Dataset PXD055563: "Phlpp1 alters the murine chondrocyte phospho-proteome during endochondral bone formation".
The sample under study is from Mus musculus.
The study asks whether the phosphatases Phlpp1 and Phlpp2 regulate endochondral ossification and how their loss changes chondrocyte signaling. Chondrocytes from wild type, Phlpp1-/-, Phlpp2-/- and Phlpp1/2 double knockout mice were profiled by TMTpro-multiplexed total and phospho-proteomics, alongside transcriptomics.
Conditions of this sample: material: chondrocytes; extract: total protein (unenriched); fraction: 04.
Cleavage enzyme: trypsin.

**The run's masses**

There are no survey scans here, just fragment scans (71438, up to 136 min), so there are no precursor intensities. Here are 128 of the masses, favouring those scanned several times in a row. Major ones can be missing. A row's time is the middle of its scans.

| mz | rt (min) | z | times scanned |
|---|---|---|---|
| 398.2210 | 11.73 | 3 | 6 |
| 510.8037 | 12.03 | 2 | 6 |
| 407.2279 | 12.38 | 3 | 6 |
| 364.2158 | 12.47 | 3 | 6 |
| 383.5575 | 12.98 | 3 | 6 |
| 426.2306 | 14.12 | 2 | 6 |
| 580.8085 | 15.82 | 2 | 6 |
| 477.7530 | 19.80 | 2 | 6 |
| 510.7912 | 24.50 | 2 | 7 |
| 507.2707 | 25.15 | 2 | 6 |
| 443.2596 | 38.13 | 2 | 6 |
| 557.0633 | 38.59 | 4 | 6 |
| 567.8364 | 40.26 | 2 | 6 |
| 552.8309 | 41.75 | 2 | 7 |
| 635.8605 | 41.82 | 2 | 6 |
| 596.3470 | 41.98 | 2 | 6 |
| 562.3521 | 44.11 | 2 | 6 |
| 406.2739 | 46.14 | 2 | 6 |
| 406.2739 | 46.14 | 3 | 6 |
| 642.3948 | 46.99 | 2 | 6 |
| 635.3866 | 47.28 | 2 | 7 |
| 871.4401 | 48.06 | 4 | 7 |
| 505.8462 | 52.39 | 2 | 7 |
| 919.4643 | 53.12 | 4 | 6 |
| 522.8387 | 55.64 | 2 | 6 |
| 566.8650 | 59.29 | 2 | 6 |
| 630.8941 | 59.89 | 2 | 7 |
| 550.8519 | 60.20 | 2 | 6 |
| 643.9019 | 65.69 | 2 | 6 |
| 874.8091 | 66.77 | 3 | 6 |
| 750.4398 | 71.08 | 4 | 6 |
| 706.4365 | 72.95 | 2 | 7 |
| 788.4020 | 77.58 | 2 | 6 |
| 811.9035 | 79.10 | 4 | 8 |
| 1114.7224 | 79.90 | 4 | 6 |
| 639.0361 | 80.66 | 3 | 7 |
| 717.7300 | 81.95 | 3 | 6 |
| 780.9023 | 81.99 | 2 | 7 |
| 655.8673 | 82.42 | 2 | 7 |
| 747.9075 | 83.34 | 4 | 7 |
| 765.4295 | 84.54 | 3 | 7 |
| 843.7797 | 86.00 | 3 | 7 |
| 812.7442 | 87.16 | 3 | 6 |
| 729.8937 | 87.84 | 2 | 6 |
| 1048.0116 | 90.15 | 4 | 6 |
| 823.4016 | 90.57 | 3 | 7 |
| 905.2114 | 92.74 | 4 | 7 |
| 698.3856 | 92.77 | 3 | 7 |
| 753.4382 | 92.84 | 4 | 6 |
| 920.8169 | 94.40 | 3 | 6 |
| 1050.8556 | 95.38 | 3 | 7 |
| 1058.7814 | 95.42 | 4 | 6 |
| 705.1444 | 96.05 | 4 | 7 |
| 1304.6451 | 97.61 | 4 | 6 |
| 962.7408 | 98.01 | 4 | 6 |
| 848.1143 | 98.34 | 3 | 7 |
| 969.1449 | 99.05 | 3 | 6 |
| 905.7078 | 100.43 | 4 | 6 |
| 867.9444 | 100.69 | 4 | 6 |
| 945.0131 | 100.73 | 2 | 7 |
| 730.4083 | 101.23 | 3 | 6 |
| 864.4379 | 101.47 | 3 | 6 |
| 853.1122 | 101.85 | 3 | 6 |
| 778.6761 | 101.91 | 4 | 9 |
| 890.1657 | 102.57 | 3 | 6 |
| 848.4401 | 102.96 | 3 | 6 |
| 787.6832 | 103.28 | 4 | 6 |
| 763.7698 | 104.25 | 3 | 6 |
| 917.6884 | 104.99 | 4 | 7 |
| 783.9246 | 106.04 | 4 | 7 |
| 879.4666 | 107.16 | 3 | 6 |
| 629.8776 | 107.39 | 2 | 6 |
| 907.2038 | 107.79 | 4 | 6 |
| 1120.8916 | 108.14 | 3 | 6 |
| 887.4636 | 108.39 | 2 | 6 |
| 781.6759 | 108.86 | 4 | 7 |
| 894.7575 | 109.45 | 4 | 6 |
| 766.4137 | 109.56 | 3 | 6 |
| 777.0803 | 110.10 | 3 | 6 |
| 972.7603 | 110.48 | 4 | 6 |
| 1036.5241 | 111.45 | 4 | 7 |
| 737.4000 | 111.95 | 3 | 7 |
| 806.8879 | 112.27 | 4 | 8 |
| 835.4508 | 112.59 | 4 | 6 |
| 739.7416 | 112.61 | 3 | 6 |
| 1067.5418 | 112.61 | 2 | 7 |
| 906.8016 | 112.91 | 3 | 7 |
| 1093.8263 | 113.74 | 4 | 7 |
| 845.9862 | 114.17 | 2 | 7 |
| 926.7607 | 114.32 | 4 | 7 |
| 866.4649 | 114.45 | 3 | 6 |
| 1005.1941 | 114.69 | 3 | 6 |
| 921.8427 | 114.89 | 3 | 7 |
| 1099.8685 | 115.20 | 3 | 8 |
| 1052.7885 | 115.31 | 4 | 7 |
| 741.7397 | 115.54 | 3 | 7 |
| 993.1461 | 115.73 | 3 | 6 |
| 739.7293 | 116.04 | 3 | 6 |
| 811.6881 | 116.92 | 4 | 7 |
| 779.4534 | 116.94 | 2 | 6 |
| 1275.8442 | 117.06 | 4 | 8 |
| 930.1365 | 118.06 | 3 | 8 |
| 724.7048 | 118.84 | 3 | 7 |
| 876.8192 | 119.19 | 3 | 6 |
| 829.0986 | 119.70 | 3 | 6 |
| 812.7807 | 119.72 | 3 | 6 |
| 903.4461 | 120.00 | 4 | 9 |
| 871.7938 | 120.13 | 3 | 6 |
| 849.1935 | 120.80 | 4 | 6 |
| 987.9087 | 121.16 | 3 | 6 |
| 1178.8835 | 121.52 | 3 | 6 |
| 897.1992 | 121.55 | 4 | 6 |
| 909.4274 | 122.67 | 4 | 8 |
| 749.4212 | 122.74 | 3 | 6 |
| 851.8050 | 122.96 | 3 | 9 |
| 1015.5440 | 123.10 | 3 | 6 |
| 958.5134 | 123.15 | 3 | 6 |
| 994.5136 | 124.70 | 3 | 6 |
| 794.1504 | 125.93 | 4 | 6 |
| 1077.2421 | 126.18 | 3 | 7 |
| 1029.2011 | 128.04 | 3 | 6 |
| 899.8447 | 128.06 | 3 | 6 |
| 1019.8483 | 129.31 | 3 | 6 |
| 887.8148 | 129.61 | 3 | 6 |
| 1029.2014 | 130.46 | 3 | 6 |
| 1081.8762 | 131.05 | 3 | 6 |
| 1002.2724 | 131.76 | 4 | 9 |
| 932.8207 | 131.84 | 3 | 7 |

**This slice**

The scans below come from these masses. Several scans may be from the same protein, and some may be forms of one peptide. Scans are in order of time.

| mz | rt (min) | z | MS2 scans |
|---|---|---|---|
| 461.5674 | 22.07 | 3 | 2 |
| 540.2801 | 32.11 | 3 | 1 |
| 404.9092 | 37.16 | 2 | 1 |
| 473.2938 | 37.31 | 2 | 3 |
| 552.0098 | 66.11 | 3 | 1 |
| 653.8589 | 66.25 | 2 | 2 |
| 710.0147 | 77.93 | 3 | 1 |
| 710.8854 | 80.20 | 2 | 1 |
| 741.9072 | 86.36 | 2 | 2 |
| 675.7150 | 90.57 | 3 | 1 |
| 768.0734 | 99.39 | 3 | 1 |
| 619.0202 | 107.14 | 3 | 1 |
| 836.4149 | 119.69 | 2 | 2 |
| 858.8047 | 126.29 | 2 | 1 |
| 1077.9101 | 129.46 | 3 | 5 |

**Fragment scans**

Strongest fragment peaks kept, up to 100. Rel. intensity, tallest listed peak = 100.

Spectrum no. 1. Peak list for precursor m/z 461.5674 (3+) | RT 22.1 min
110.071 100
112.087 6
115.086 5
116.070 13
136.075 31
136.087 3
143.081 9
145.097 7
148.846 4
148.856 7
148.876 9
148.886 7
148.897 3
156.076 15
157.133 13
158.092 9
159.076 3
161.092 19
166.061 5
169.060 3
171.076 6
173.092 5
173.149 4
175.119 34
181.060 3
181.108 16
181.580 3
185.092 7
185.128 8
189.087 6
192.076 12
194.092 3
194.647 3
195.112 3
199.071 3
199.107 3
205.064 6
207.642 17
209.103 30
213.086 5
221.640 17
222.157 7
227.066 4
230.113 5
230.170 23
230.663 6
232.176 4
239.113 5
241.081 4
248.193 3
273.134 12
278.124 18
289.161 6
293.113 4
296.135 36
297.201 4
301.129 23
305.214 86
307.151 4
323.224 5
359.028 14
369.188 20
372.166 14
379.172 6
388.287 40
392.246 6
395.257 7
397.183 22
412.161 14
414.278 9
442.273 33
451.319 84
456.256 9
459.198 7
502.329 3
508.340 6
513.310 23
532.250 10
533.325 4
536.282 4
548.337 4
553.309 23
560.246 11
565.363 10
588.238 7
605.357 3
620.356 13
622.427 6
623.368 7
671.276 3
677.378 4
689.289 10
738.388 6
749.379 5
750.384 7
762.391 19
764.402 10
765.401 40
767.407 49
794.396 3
What each peak is: [(110.07, "imm H"), (136.08, "imm Y"), (161.09, "a2+"), (171.08, "b2-H2O+"), (189.09, "b2+"), (278.12, "internal SAH-H2O"), (296.14, "internal SAH"), (305.21, "intact tag"), (369.19, "a4+"), (372.17, "internal AHY"), (379.17, "b4-H2O+"), (397.18, "b4+"), (451.32, "y1+"), (459.20, "internal SAHY"), (532.25, "a5+"), (548.34, "y2-NH3+"), (560.25, "b5+"), (565.36, "y2+"), (671.28, "b6-H2O+"), (677.38, "y3-NH3+"), (689.29, "b6+")]
Proposed peptide: TSAHYEENK[TMTpro]
Confidence: 99%
From: Cytoplasmic FMR1-interacting protein 1 (Cyfip1, Q7TMB8) (or a close relative)

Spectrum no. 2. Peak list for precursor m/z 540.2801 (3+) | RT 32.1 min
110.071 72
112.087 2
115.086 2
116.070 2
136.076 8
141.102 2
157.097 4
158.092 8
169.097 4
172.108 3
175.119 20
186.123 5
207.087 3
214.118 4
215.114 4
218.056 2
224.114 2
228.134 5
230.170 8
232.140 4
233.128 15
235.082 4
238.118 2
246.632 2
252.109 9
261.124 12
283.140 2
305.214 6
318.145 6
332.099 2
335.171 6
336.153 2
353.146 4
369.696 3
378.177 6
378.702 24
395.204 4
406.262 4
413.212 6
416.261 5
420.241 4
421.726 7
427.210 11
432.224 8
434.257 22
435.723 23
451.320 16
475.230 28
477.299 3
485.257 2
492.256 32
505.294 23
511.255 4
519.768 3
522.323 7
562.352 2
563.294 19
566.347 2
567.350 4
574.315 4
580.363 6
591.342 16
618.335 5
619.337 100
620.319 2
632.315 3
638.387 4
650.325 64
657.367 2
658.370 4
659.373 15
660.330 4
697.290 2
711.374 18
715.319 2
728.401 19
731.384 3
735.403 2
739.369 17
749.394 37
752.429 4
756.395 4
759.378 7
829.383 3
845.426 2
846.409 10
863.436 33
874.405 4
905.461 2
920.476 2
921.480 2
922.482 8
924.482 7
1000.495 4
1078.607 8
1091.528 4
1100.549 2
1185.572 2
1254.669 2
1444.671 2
What each peak is: [(110.07, "imm H"), (112.09, "imm R-NH3"), (136.08, "imm Y"), (141.10, "internal AP-CO"), (158.09, "y1-NH3+"), (169.10, "internal AP"), (175.12, "y1+"), (186.12, "internal NV-CO"), (214.12, "internal NV"), (215.11, "y2-NH3+"), (224.11, "internal NH-CO"), (232.14, "y2+"), (233.13, "internal PY-CO"), (238.12, "y4-NH3++"), (246.63, "y4++"), (252.11, "internal NH"), (261.12, "internal PY"), (305.21, "intact tag"), (318.15, "internal PYG"), (369.70, "b4-H2O++"), (378.18, "y3-NH3+"), (378.70, "b4++"), (395.20, "y3+"), (406.26, "a1+"), (427.21, "b5-NH3++"), (432.22, "y8++"), (434.26, "b1+"), (435.72, "b5++"), (475.23, "y4-NH3+"), (477.30, "a2+"), (485.26, "b6++"), (492.26, "y4+"), (505.29, "b2+"), (519.77, "b7-H2O++"), (563.29, "y5+"), (591.34, "a3+"), (619.34, "b3+"), (632.32, "y6-H2O+"), (650.33, "y6+"), (728.40, "a4+"), (731.38, "y7-H2O+"), (739.37, "b4-NH3+"), (749.39, "y7+"), (756.40, "b4+"), (845.43, "y8-H2O+"), (846.41, "y8-NH3+"), (863.44, "y8+"), (1000.50, "y9+"), (1185.57, "y11+")]
Proposed peptide: [TMTpro]-EANHNVSAPYGR
Confidence: 99%
From: Cytoplasmic FMR1-interacting protein 1 (Cyfip1, Q7TMB8) (or a close relative)

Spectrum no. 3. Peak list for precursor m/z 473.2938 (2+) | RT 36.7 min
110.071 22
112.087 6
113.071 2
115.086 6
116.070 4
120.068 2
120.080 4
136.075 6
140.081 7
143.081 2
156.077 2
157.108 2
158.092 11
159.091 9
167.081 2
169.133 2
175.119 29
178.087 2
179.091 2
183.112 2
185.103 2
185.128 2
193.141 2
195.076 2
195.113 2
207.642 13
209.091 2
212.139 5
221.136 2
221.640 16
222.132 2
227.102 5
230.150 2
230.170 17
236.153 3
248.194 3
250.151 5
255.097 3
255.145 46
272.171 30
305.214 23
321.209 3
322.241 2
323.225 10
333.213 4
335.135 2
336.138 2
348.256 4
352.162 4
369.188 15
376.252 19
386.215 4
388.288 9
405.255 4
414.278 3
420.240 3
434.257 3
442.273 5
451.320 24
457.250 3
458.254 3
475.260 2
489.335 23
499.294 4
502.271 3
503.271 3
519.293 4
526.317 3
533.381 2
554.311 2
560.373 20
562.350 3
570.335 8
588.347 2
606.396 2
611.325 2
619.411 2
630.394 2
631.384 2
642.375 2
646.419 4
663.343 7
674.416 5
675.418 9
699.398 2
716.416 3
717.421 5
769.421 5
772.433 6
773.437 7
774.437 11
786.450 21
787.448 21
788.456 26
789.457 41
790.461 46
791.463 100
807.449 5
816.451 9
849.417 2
What each peak is: [(112.09, "imm R-NH3"), (157.11, "y1-H2O+"), (158.09, "y1-NH3+"), (175.12, "y1+"), (255.15, "y2-NH3+"), (272.17, "y2+"), (305.21, "intact tag"), (348.26, "a1+"), (369.19, "y4-NH3+"), (376.25, "b1+"), (386.22, "y4+"), (457.25, "y5+"), (489.34, "b2+"), (560.37, "b3+"), (570.34, "y6+"), (646.42, "a5+"), (674.42, "b5+")]
Proposed peptide: [TMTpro]-ALAGGPR
Confidence: 35%
From: Uncharacterized protein (4930599N23Rik, Q8C1J2), if the peptide is right

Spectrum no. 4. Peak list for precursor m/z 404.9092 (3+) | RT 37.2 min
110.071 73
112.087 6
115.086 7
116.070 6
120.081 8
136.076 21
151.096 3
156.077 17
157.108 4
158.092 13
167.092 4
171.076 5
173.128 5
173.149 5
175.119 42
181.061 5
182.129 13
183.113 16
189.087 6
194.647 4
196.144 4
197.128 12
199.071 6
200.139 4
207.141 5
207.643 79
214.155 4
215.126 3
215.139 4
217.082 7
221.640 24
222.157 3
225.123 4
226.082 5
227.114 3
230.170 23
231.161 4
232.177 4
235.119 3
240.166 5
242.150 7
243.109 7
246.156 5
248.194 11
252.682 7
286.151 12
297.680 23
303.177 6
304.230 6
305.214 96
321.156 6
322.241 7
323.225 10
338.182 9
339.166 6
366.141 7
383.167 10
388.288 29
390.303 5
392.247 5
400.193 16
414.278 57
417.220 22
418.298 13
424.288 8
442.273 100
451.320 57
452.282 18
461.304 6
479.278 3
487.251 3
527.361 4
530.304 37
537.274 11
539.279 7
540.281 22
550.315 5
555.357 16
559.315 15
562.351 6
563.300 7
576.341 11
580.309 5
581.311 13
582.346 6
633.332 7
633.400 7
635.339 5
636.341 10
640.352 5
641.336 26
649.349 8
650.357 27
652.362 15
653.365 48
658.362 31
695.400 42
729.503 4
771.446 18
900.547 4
What each peak is: [(110.07, "imm H"), (112.09, "imm R-NH3"), (157.11, "y1-H2O+"), (158.09, "y1-NH3+"), (175.12, "y1+"), (221.64, "b1++"), (286.15, "y2-NH3+"), (303.18, "y2+"), (305.21, "intact tag"), (400.19, "y3-NH3+"), (414.28, "a1+"), (417.22, "y3+"), (442.27, "b1+"), (527.36, "a2+"), (530.30, "y4+"), (555.36, "b2+"), (641.34, "y5-NH3+"), (658.36, "y5+"), (771.45, "y6+")]
Proposed peptide: [TMTpro]-HLQINQR
Confidence: 99%
From: Signal transducer and activator of transcription 5A (Stat5a, P42230)

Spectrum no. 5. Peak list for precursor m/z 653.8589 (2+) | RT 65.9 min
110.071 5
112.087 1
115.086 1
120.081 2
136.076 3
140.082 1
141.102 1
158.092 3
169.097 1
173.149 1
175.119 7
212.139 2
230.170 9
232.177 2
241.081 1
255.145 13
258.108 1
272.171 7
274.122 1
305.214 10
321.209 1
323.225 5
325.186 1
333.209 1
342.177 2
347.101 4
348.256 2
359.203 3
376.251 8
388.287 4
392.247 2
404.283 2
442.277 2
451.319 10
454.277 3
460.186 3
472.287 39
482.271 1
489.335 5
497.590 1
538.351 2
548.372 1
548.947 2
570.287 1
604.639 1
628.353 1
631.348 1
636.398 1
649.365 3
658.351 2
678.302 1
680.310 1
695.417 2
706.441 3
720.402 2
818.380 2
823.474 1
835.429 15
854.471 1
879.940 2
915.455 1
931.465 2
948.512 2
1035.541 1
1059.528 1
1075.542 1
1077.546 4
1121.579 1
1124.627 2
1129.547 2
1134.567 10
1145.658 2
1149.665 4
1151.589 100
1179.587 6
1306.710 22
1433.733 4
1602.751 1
What each peak is: [(112.09, "imm R-NH3"), (158.09, "y1-NH3+"), (175.12, "y1+"), (255.15, "y2-NH3+"), (272.17, "y2+"), (305.21, "intact tag"), (342.18, "y3-NH3+"), (347.10, "internal C[Carbamidomethyl]AD"), (348.26, "a1+"), (359.20, "y3+"), (376.25, "b1+"), (454.28, "y4-H2O+"), (460.19, "internal LC[Carbamidomethyl]AD"), (472.29, "y4+"), (489.34, "b2+"), (570.29, "y5-NH3+"), (649.37, "b3+"), (658.35, "y6+"), (720.40, "b4+"), (818.38, "y7+"), (835.43, "b5+"), (931.47, "y8+"), (948.51, "b6+"), (1035.54, "b7+"), (1306.71, "precursor+")]
Proposed peptide: [TMTpro]-ALC[Carbamidomethyl]ADLSPR
Confidence: 99%
From: Xaa-Pro aminopeptidase 1 (Xpnpep1, Q6P1B1)

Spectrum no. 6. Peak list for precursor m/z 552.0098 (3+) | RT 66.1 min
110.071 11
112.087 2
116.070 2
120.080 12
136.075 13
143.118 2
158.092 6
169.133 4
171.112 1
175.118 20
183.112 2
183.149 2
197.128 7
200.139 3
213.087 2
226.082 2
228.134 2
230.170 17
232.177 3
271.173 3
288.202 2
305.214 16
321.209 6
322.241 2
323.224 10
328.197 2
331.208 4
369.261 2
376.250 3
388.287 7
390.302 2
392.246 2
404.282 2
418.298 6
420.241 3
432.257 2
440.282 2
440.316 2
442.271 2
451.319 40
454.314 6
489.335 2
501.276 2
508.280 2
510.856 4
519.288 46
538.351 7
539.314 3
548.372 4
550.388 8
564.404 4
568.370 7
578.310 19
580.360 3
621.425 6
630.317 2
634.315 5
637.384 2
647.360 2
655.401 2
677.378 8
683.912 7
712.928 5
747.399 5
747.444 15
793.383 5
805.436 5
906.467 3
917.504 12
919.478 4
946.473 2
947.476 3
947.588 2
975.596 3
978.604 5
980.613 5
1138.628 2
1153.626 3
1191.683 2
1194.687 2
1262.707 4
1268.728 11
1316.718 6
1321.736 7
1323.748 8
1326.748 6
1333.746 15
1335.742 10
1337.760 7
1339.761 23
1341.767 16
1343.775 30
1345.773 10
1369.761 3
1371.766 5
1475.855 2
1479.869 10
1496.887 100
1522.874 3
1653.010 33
What each peak is: [(112.09, "imm R-NH3"), (158.09, "y1-NH3+"), (175.12, "y1+"), (271.17, "y2-NH3+"), (288.20, "y2+"), (305.21, "intact tag"), (328.20, "y3-NH3+"), (369.26, "b1++"), (432.26, "y4+"), (454.31, "b3++"), (501.28, "y5-H2O+"), (510.86, "b4++"), (519.29, "y5+"), (568.37, "b5++"), (634.32, "y6+"), (655.40, "b7++"), (683.91, "b8++"), (747.40, "y7+"), (917.50, "y9+")]
Proposed peptide: [TMTpro]-K[TMTpro]GLIDSSGLR
Confidence: 99%
From: DBH-like monooxygenase protein 1 (Moxd1, Q9CXI3)
Probably co-isolated: [TMTpro]-SGEVQNLAVK[TMTpro]/3 at m/z 551.67, with y1+ 451.32, y2+ 550.39, b3+ 578.31, y3+ 621.43, b4+ 677.38, b5+ 805.44, b6+ 919.48

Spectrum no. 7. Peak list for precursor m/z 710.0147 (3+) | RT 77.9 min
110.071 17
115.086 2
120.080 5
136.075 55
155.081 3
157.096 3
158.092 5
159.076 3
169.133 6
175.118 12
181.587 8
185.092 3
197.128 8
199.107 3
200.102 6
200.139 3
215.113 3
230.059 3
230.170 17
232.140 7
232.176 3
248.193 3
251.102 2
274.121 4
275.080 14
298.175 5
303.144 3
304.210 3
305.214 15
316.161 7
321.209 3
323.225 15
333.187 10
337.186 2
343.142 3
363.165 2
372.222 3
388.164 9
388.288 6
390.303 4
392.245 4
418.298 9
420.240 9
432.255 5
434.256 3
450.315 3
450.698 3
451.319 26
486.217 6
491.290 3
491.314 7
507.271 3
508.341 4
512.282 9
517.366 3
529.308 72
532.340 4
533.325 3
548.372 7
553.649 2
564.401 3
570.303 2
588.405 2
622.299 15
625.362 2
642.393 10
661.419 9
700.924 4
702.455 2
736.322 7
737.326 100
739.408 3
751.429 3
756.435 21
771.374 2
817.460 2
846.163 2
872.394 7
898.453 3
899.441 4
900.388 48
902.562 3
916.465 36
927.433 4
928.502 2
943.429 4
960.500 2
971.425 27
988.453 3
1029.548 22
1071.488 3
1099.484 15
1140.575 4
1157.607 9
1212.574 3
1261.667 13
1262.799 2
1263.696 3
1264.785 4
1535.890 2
What each peak is: [(136.08, "imm Y"), (158.09, "y1-NH3+"), (159.08, "internal TG"), (169.13, "internal PV-CO"), (175.12, "y1+"), (197.13, "internal PV"), (200.10, "internal AQ"), (215.11, "y2-NH3+"), (232.14, "y2+"), (274.12, "internal LC[Carbamidomethyl]"), (275.08, "internal C[Carbamidomethyl]N"), (298.18, "internal PVT"), (305.21, "intact tag"), (316.16, "y3-NH3+"), (333.19, "y3+"), (363.17, "internal YAQ"), (388.16, "internal LC[Carbamidomethyl]N"), (392.25, "a1+"), (420.24, "b1+"), (432.26, "y4+"), (507.27, "b2+"), (512.28, "y5-NH3+"), (529.31, "y5+"), (570.30, "y10-H2O++"), (622.30, "b3+"), (625.36, "y6-NH3+"), (642.39, "y6+"), (737.33, "b4+"), (739.41, "y7-NH3+"), (756.44, "y7+"), (872.39, "a5+"), (898.45, "y8-H2O+"), (899.44, "y8-NH3+"), (900.39, "b5+"), (916.47, "y8+"), (943.43, "a6+"), (971.43, "b6+"), (1029.55, "y9+"), (1071.49, "a7+"), (1099.48, "b7+"), (1140.58, "y10-NH3+"), (1157.61, "y10+"), (1212.57, "b8+")]
Proposed peptide: [TMTpro]-DSDDYAQLC[Carbamidomethyl]NIPVTGR
Confidence: 99%
From: Latent-transforming growth factor beta-binding protein 1 (Ltbp1, Q8CG19)

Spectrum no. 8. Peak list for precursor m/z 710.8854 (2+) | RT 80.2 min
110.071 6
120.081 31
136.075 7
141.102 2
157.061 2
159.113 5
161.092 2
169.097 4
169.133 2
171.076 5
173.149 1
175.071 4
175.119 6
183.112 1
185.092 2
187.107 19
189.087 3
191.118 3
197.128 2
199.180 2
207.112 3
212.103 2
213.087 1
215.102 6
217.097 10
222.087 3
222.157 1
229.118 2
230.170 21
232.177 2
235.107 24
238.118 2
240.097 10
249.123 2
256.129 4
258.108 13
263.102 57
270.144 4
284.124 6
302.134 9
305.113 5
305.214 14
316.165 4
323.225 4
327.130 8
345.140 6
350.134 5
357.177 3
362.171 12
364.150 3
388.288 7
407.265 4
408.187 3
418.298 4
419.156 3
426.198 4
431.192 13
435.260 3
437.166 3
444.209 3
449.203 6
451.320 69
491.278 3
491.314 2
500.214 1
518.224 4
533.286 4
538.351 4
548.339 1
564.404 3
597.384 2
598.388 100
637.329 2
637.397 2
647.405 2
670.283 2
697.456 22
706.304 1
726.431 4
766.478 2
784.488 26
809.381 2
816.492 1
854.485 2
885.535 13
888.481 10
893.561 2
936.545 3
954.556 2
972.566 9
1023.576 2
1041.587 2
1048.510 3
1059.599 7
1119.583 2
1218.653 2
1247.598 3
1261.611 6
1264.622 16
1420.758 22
What each peak is: [(120.08, "imm F"), (157.06, "internal SS-H2O"), (159.11, "internal VS-CO"), (161.09, "internal ST-CO"), (169.10, "internal VS-H2O"), (171.08, "internal ST-H2O"), (175.07, "internal SS"), (187.11, "internal VS"), (189.09, "internal ST"), (215.10, "internal DV"), (235.11, "a2+"), (263.10, "b2+"), (284.12, "internal DVS-H2O"), (302.13, "internal DVS"), (305.21, "intact tag"), (362.17, "b3+"), (431.19, "b4-H2O+"), (449.20, "b4+"), (451.32, "y1+"), (518.22, "b5-H2O+"), (598.39, "y2+"), (697.46, "y3+"), (706.30, "b7-H2O+"), (766.48, "y4-H2O+"), (784.49, "y4+"), (885.54, "y5+"), (954.56, "y6-H2O+"), (972.57, "y6+"), (1041.59, "y7-H2O+"), (1059.60, "y7+"), (1420.76, "precursor+")]
Proposed peptide: FDVSSTSVFK[TMTpro]
Confidence: 99%
From: Protein Niban 2 (Niban2, Q8R1F1)

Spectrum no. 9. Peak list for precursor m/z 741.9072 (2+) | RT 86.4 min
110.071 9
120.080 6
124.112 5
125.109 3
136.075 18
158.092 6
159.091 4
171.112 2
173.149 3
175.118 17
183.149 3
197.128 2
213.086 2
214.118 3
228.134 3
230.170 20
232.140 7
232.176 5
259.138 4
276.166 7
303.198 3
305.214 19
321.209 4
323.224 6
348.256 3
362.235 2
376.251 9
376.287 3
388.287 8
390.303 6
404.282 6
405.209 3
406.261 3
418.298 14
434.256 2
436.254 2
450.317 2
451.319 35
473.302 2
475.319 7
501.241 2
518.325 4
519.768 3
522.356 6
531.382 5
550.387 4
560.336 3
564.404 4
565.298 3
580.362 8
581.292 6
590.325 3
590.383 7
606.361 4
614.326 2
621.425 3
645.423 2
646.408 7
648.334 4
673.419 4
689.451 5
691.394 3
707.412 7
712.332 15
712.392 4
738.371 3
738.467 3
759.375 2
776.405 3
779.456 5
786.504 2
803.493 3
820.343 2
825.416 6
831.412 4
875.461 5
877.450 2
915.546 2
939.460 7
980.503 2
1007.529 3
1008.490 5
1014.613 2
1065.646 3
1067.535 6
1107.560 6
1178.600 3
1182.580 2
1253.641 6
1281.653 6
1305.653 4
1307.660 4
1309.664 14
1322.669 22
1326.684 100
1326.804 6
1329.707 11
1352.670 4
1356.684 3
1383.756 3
What each peak is: [(158.09, "y1-NH3+"), (159.09, "imm W"), (175.12, "y1+"), (259.14, "y2-NH3+"), (276.17, "y2+"), (305.21, "intact tag"), (348.26, "a1+"), (376.25, "b1+"), (475.32, "b2+"), (590.33, "y6+"), (606.36, "b3+"), (707.41, "b4+"), (759.38, "y7-NH3+"), (776.41, "y7+"), (877.45, "y8+"), (1007.53, "b7+"), (1008.49, "y9+"), (1107.56, "y10+")]
Proposed peptide: [TMTpro]-AVMTWGGLSTR
Confidence: 99%
From: DBH-like monooxygenase protein 1 (Moxd1, Q9CXI3)

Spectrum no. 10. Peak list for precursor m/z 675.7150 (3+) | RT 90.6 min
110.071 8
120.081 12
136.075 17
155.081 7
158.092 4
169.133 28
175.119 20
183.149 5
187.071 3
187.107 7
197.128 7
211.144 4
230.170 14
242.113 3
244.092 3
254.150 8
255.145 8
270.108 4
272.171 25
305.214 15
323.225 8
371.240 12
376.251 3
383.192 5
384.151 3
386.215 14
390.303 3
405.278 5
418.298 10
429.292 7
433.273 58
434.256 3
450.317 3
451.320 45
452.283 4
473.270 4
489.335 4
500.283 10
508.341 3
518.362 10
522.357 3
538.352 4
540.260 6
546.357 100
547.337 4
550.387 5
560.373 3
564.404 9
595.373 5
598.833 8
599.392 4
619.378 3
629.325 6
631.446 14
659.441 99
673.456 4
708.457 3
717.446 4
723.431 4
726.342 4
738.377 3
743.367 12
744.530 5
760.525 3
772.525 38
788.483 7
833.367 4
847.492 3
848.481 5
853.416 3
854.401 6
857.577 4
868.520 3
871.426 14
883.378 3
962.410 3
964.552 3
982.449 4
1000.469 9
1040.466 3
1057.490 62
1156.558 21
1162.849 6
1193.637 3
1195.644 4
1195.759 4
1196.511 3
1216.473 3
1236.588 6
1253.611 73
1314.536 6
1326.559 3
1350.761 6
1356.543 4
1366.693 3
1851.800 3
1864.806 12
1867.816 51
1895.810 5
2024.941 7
What each peak is: [(158.09, "y1-NH3+"), (169.13, "internal PV-CO"), (175.12, "y1+"), (183.15, "internal IP-CO"), (187.07, "internal GE"), (197.13, "internal PV"), (211.14, "internal IP"), (244.09, "internal NE"), (254.15, "internal PVG"), (255.15, "y2-NH3+"), (272.17, "y2+"), (305.21, "intact tag"), (371.24, "y3+"), (383.19, "internal PVGE"), (405.28, "a1+"), (433.27, "b1+"), (500.28, "y4+"), (518.36, "a2+"), (546.36, "b2+"), (629.33, "y5+"), (631.45, "a3+"), (659.44, "b3+"), (726.34, "y6-NH3+"), (743.37, "y6+"), (744.53, "a4+"), (772.53, "b4+"), (853.42, "y7-H2O+"), (854.40, "y7-NH3+"), (871.43, "y7+"), (982.45, "y8-H2O+"), (1000.47, "y8+"), (1040.47, "y9-NH3+"), (1057.49, "y9+"), (1156.56, "y10+"), (1236.59, "y11-NH3+"), (1253.61, "y11+"), (1366.69, "y12+")]
Proposed peptide: [TMTpro]-QLLIPVGEQNEEVPR
Confidence: 99%
From: Nik-related protein kinase (Nrk, Q9R0G8)

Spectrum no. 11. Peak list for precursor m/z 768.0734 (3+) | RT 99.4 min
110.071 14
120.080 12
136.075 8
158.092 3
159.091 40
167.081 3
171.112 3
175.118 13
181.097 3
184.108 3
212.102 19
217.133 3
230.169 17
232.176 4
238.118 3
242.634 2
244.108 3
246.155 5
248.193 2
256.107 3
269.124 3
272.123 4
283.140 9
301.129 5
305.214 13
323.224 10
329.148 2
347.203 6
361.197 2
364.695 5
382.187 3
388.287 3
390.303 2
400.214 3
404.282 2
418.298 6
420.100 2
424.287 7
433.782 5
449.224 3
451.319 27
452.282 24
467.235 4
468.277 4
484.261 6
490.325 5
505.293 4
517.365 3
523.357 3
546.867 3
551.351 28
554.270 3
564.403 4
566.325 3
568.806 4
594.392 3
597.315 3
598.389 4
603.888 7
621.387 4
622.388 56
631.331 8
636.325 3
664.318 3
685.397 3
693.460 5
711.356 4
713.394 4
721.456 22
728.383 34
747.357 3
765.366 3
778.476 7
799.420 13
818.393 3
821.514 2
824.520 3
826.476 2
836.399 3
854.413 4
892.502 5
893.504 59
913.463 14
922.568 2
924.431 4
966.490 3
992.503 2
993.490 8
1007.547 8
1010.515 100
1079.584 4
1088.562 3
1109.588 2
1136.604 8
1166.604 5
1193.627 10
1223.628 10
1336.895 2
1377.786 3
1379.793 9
What each peak is: [(110.07, "imm H"), (120.08, "imm F"), (158.09, "y1-NH3+"), (159.09, "imm W"), (171.11, "internal VA"), (175.12, "y1+"), (184.11, "internal PN-CO"), (212.10, "internal PN"), (242.63, "y4++"), (244.11, "internal WG"), (246.16, "y2+"), (272.12, "internal VGD"), (283.14, "internal PNA"), (301.13, "internal WGG"), (305.21, "intact tag"), (347.20, "y3+"), (364.70, "y6++"), (382.19, "internal PFH"), (400.21, "y7++"), (424.29, "a1+"), (452.28, "b1+"), (467.24, "y4-NH3+"), (484.26, "y4+"), (523.36, "a2+"), (551.35, "b2+"), (554.27, "internal PFHTA"), (594.39, "a3+"), (622.39, "b3+"), (631.33, "y5+"), (664.32, "internal PNAPFH"), (693.46, "a4+"), (711.36, "y6-NH3+"), (721.46, "b4+"), (728.38, "y6+"), (778.48, "b5+"), (799.42, "y7+"), (893.50, "b6+"), (913.46, "y8+"), (992.50, "y9-H2O+"), (993.49, "y9-NH3+"), (1010.52, "y9+"), (1079.58, "b7+"), (1109.59, "y10+"), (1136.60, "b8+"), (1166.60, "y11+"), (1193.63, "b9+"), (1223.63, "y12+")]
Proposed peptide: [TMTpro]-FVAVGDWGGVPNAPFHTAR
Confidence: 99%
From: Tartrate-resistant acid phosphatase type 5 (Acp5, Q05117)

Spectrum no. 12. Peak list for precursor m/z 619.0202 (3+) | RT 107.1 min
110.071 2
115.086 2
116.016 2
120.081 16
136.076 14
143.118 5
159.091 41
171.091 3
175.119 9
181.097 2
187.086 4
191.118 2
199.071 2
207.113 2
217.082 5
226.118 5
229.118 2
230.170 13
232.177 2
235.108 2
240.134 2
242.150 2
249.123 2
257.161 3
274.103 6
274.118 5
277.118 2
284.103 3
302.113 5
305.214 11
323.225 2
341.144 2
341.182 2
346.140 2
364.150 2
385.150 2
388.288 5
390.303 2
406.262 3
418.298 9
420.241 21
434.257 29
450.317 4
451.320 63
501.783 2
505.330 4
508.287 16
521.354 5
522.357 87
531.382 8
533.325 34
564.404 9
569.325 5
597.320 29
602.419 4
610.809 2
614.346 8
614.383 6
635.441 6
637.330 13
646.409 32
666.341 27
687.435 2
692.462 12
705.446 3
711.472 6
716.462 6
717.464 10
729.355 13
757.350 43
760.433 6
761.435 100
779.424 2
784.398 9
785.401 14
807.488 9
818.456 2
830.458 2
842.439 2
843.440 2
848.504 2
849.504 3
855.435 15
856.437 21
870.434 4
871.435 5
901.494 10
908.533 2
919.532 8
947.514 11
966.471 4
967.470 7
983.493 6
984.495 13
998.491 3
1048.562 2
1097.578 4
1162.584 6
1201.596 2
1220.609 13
What each peak is: [(159.09, "imm W"), (199.07, "internal TD-H2O"), (217.08, "internal TD"), (229.12, "internal ID"), (242.15, "internal GIA"), (274.10, "internal TDG"), (274.12, "internal DW-CO"), (302.11, "internal DW"), (305.21, "intact tag"), (420.24, "b1+"), (451.32, "y1+"), (505.33, "a2+"), (522.36, "y2+"), (533.33, "b2+"), (635.44, "y3+"), (646.41, "b3+"), (692.46, "y4+"), (761.44, "b4+"), (807.49, "y5+"), (908.53, "y6+"), (947.51, "b5+"), (1048.56, "b6+"), (1220.61, "b8+")]
Proposed peptide: [TMTpro]-DLIDWTDGIAK[TMTpro]
Confidence: 99%
From: Rab5 GDP/GTP exchange factor (Rabgef1, Q9JM13)
Probably co-isolated: [TMTpro]-EYC[Carbamidomethyl]IQAFESFVR/3 at m/z 618.31, with y1+ 175.12, y4+ 508.29, b2+ 597.32, y5+ 637.33, b3+ 757.35, y6+ 784.40, y7+ 855.44, b4+ 870.43, y8+ 983.49, b5+ 998.49

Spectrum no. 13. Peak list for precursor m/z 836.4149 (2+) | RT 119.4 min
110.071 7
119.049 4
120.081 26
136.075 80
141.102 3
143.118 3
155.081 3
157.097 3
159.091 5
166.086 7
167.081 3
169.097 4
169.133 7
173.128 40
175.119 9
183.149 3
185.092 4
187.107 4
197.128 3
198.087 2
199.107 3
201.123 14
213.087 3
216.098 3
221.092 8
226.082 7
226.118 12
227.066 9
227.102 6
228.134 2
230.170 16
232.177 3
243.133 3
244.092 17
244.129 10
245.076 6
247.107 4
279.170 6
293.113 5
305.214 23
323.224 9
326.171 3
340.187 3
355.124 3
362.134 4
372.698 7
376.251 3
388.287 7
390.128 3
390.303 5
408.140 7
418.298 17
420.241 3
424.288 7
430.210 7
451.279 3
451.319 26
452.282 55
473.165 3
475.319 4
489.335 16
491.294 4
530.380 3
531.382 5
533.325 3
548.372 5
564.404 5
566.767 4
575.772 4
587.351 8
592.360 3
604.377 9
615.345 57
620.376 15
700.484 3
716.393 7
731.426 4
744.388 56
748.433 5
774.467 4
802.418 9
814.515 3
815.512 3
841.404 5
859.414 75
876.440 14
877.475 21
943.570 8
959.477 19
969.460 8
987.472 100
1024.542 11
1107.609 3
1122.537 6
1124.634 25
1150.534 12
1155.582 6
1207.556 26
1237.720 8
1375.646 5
What each peak is: [(120.08, "imm F"), (136.08, "imm Y"), (157.10, "internal GV"), (166.09, "y1+"), (169.10, "internal VS-H2O"), (173.13, "internal SL-CO"), (187.11, "internal VS"), (201.12, "internal SL"), (216.10, "internal DQ-CO"), (221.09, "internal YG"), (226.12, "internal GVS-H2O"), (227.07, "internal ED-H2O"), (244.09, "internal DQ"), (244.13, "internal GVS"), (245.08, "internal ED"), (279.17, "y2+"), (293.11, "internal YE"), (305.21, "intact tag"), (390.13, "internal YED-H2O"), (408.14, "internal YED"), (424.29, "a1+"), (452.28, "b1+"), (587.35, "a2+"), (615.35, "b2+"), (716.39, "a3+"), (744.39, "b3+"), (841.40, "b4-H2O+"), (859.41, "b4+"), (959.48, "a5+"), (969.46, "b5-H2O+"), (987.47, "b5+"), (1122.54, "a6+"), (1150.53, "b6+"), (1207.56, "b7+"), (1375.65, "b9-H2O+")]
Proposed peptide: [TMTpro]-FYEDQYGVSLF
Confidence: 99%
From: Protein Niban 2 (Niban2, Q8R1F1)

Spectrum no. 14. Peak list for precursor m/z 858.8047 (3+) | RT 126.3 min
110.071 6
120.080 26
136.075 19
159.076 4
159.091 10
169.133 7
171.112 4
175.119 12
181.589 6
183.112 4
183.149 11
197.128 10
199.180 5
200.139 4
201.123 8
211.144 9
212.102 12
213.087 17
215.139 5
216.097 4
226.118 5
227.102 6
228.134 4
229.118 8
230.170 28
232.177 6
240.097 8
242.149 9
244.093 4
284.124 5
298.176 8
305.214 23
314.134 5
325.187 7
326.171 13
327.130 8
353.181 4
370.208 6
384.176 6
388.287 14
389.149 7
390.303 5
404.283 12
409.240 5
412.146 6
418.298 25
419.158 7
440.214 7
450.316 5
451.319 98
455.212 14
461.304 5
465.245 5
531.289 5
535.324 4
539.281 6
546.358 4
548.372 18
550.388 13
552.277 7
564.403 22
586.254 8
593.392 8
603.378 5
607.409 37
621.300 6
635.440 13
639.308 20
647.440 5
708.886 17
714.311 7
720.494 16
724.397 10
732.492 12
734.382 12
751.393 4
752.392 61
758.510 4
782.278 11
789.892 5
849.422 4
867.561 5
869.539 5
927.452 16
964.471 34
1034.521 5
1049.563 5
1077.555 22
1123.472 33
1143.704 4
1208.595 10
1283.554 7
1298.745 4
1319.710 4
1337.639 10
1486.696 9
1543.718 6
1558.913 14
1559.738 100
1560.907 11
What each peak is: [(120.08, "imm F"), (298.18, "internal SIP"), (305.21, "intact tag"), (326.17, "internal IPD"), (370.21, "internal QLQ"), (389.15, "internal MEQ"), (451.32, "y1+"), (465.25, "b1+"), (550.39, "y2+"), (552.28, "b2+"), (586.25, "internal PDIME"), (607.41, "y3+"), (621.30, "b3-H2O+"), (639.31, "b3+"), (714.31, "internal PDIMEQ"), (720.49, "y4+"), (724.40, "a4+"), (734.38, "b4-H2O+"), (752.39, "b4+"), (867.56, "y5+"), (964.47, "b6+"), (1049.56, "a7+"), (1077.56, "b7+"), (1208.60, "b8+"), (1337.64, "b9+")]
Proposed peptide: [TMTpro]-C[Carbamidomethyl]SSIPDIMEQLQFIGVK[TMTpro] picked at isotope +1
Confidence: 99%
From: DBH-like monooxygenase protein 1 (Moxd1, Q9CXI3)

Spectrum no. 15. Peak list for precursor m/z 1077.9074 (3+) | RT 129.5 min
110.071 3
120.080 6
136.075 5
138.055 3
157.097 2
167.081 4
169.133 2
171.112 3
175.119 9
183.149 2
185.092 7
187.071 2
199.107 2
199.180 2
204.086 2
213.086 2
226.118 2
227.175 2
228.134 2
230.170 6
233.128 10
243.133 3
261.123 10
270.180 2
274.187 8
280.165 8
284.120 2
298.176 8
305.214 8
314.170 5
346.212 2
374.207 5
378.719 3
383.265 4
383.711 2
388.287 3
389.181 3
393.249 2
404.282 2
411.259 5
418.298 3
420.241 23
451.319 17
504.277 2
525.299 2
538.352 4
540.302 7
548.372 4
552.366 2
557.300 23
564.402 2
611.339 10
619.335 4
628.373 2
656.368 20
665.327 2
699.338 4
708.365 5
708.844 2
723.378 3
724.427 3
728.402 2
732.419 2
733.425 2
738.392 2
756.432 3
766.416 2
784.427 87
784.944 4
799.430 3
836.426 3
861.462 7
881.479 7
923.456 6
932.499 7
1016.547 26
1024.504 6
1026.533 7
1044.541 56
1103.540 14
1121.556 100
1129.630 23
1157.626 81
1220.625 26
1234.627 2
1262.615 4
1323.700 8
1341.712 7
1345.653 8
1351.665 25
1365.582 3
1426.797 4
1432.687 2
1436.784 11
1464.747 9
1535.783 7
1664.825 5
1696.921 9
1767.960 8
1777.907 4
What each peak is: [(110.07, "imm H"), (120.08, "imm F"), (136.08, "imm Y"), (157.10, "internal PS-CO"), (167.08, "internal PS-H2O"), (171.11, "internal PT-CO"), (175.12, "y1+"), (185.09, "internal PS"), (199.11, "internal PT"), (199.18, "internal IL-CO"), (226.12, "internal QP"), (227.18, "internal IL"), (228.13, "internal VQ"), (233.13, "internal PY-CO"), (243.13, "internal LE"), (261.12, "internal PY"), (274.19, "y2+"), (280.17, "internal IPS-H2O"), (298.18, "internal IPS"), (305.21, "intact tag"), (314.17, "internal LEA"), (374.21, "internal PYI"), (383.71, "b4-H2O++"), (389.18, "internal QPY"), (411.26, "internal IPSI"), (420.24, "b1+"), (504.28, "y4+"), (540.30, "internal PSILE"), (557.30, "b2+"), (611.34, "internal PSILEA"), (619.34, "b8-NH3++"), (628.37, "a3+"), (656.37, "b3+"), (708.37, "y6+"), (756.43, "a4+"), (766.42, "b4-H2O+"), (784.43, "b4+"), (836.43, "y7+"), (881.48, "b5+"), (923.46, "y8+"), (1016.55, "a6+"), (1024.50, "y9+"), (1026.53, "b6-H2O+"), (1044.54, "b6+"), (1103.54, "y10-H2O+"), (1121.56, "y10+"), (1129.63, "a7+"), (1157.63, "b7+"), (1220.63, "y11+"), (1323.70, "b9-H2O+"), (1341.71, "b9+"), (1351.67, "y12+"), (1436.78, "b10-H2O+"), (1464.75, "y13+"), (1535.78, "y14+"), (1664.83, "y15+"), (1696.92, "b12+"), (1767.96, "b13+"), (1777.91, "y16+")]
Proposed peptide: [TMTpro]-N[Deamidated]HVQPYIPSILEALMVPTSQGFTEVR
Confidence: 99%
From: Protein Niban 2 (Niban2, Q8R1F1)

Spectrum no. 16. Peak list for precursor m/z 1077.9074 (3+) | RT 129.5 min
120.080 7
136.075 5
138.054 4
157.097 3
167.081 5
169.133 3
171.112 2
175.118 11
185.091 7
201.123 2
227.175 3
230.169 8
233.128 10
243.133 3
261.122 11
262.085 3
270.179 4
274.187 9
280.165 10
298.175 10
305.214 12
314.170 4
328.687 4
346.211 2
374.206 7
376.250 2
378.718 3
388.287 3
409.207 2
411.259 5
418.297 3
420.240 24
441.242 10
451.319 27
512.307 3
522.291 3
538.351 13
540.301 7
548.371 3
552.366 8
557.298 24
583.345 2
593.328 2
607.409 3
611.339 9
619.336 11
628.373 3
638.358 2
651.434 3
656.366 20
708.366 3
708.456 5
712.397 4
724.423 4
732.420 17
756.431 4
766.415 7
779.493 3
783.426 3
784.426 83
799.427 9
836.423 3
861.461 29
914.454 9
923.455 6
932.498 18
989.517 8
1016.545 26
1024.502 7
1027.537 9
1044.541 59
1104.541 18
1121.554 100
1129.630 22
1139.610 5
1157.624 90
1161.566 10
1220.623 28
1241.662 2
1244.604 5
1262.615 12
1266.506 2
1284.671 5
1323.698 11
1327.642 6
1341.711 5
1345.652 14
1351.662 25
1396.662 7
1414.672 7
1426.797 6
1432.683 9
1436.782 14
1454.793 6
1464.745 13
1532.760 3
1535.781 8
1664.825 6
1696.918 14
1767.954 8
The same precursor as scan 15 and at about the same time. Recurring here: that scan's y8+, y9+, y10+, y11+, y12+, y13+, y14+ and y15+.
What each peak is: [(120.08, "imm F"), (136.08, "imm Y"), (157.10, "internal PS-CO"), (167.08, "internal PS-H2O"), (175.12, "y1+"), (185.09, "internal PS"), (201.12, "internal SI"), (227.18, "internal IL"), (233.13, "internal PY-CO"), (243.13, "internal LE"), (261.12, "internal PY"), (274.19, "y2+"), (280.17, "internal IPS-H2O"), (298.18, "internal IPS"), (305.21, "intact tag"), (314.17, "internal LEA"), (328.69, "b3++"), (374.21, "internal PYI"), (411.26, "internal IPSI"), (420.24, "b1+"), (441.24, "b5++"), (540.30, "internal PSILE"), (557.30, "b2+"), (611.34, "internal PSILEA"), (628.37, "a3+"), (638.36, "b3-H2O+"), (656.37, "b3+"), (708.37, "y6+"), (756.43, "a4+"), (766.42, "b4-H2O+"), (784.43, "b4+"), (836.42, "y7+"), (923.46, "y8+"), (989.52, "y18++"), (1016.55, "a6+"), (1024.50, "y9+"), (1044.54, "b6+"), (1121.55, "y10+"), (1129.63, "a7+"), (1139.61, "b7-H2O+"), (1157.62, "b7+"), (1220.62, "y11+"), (1323.70, "b9-H2O+"), (1341.71, "b9+"), (1351.66, "y12+"), (1426.80, "a10+"), (1436.78, "b10-H2O+"), (1454.79, "b10+"), (1464.75, "y13+"), (1535.78, "y14+"), (1664.83, "y15+"), (1696.92, "b12+"), (1767.95, "b13+")]
Proposed peptide: [TMTpro]-N[Deamidated]HVQPYIPSILEALMVPTSQGFTEVR
Confidence: 99%
From: Protein Niban 2 (Niban2, Q8R1F1)

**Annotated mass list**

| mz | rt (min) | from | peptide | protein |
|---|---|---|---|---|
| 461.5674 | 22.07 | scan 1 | TSAHYEENK[TMTpro] | Cyfip1 (or a close relative) |
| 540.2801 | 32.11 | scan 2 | [TMTpro]-EANHNVSAPYGR | Cyfip1 (or a close relative) |
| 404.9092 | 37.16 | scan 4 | [TMTpro]-HLQINQR | Stat5a |
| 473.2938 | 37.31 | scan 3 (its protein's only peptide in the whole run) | [TMTpro]-ALAGGPR (only a guess) | Uncharacterized protein (Q8C1J2), if the peptide is right (rests on one peptide) |
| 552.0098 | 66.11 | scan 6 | [TMTpro]-K[TMTpro]GLIDSSGLR | Moxd1 |
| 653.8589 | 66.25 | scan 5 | [TMTpro]-ALC[Carbamidomethyl]ADLSPR | Xpnpep1 |
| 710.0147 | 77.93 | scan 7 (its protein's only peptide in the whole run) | [TMTpro]-DSDDYAQLC[Carbamidomethyl]NIPVTGR | Ltbp1 (rests on one peptide) |
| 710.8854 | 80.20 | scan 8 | FDVSSTSVFK[TMTpro] | Niban2 |
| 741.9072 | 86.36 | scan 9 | [TMTpro]-AVMTWGGLSTR | Moxd1 |
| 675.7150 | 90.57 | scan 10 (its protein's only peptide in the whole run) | [TMTpro]-QLLIPVGEQNEEVPR | Nrk (rests on one peptide) |
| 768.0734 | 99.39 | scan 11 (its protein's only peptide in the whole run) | [TMTpro]-FVAVGDWGGVPNAPFHTAR | Acp5 (rests on one peptide) |
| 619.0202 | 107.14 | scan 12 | [TMTpro]-DLIDWTDGIAK[TMTpro] | Rabgef1 |
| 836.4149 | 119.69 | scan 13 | [TMTpro]-FYEDQYGVSLF | Niban2 |
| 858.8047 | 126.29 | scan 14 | [TMTpro]-C[Carbamidomethyl]SSIPDIMEQLQFIGVK[TMTpro] picked at isotope +1 | Moxd1 |
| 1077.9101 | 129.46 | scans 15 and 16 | [TMTpro]-N[Deamidated]HVQPYIPSILEALMVPTSQGFTEVR | Niban2 |

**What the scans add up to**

- Scans 1 and 2: 2 peptides of Cytoplasmic FMR1-interacting protein 1 (Cyfip1, Q7TMB8). These scans cover residues 321-329 and 827-838 of its 1253 residues. Each could also come from a close relative.
- Scans 6, 9 and 14: 3 peptides of DBH-like monooxygenase protein 1 (Moxd1, Q9CXI3). These scans cover residues 315-324, 451-461 and 480-496 of its 613 residues.
- Scans 8, 13, 15 and 16: 3 peptides of Protein Niban 2 (Niban2, Q8R1F1). These scans cover residues 31-41, 337-362 and 421-430 of its 749 residues.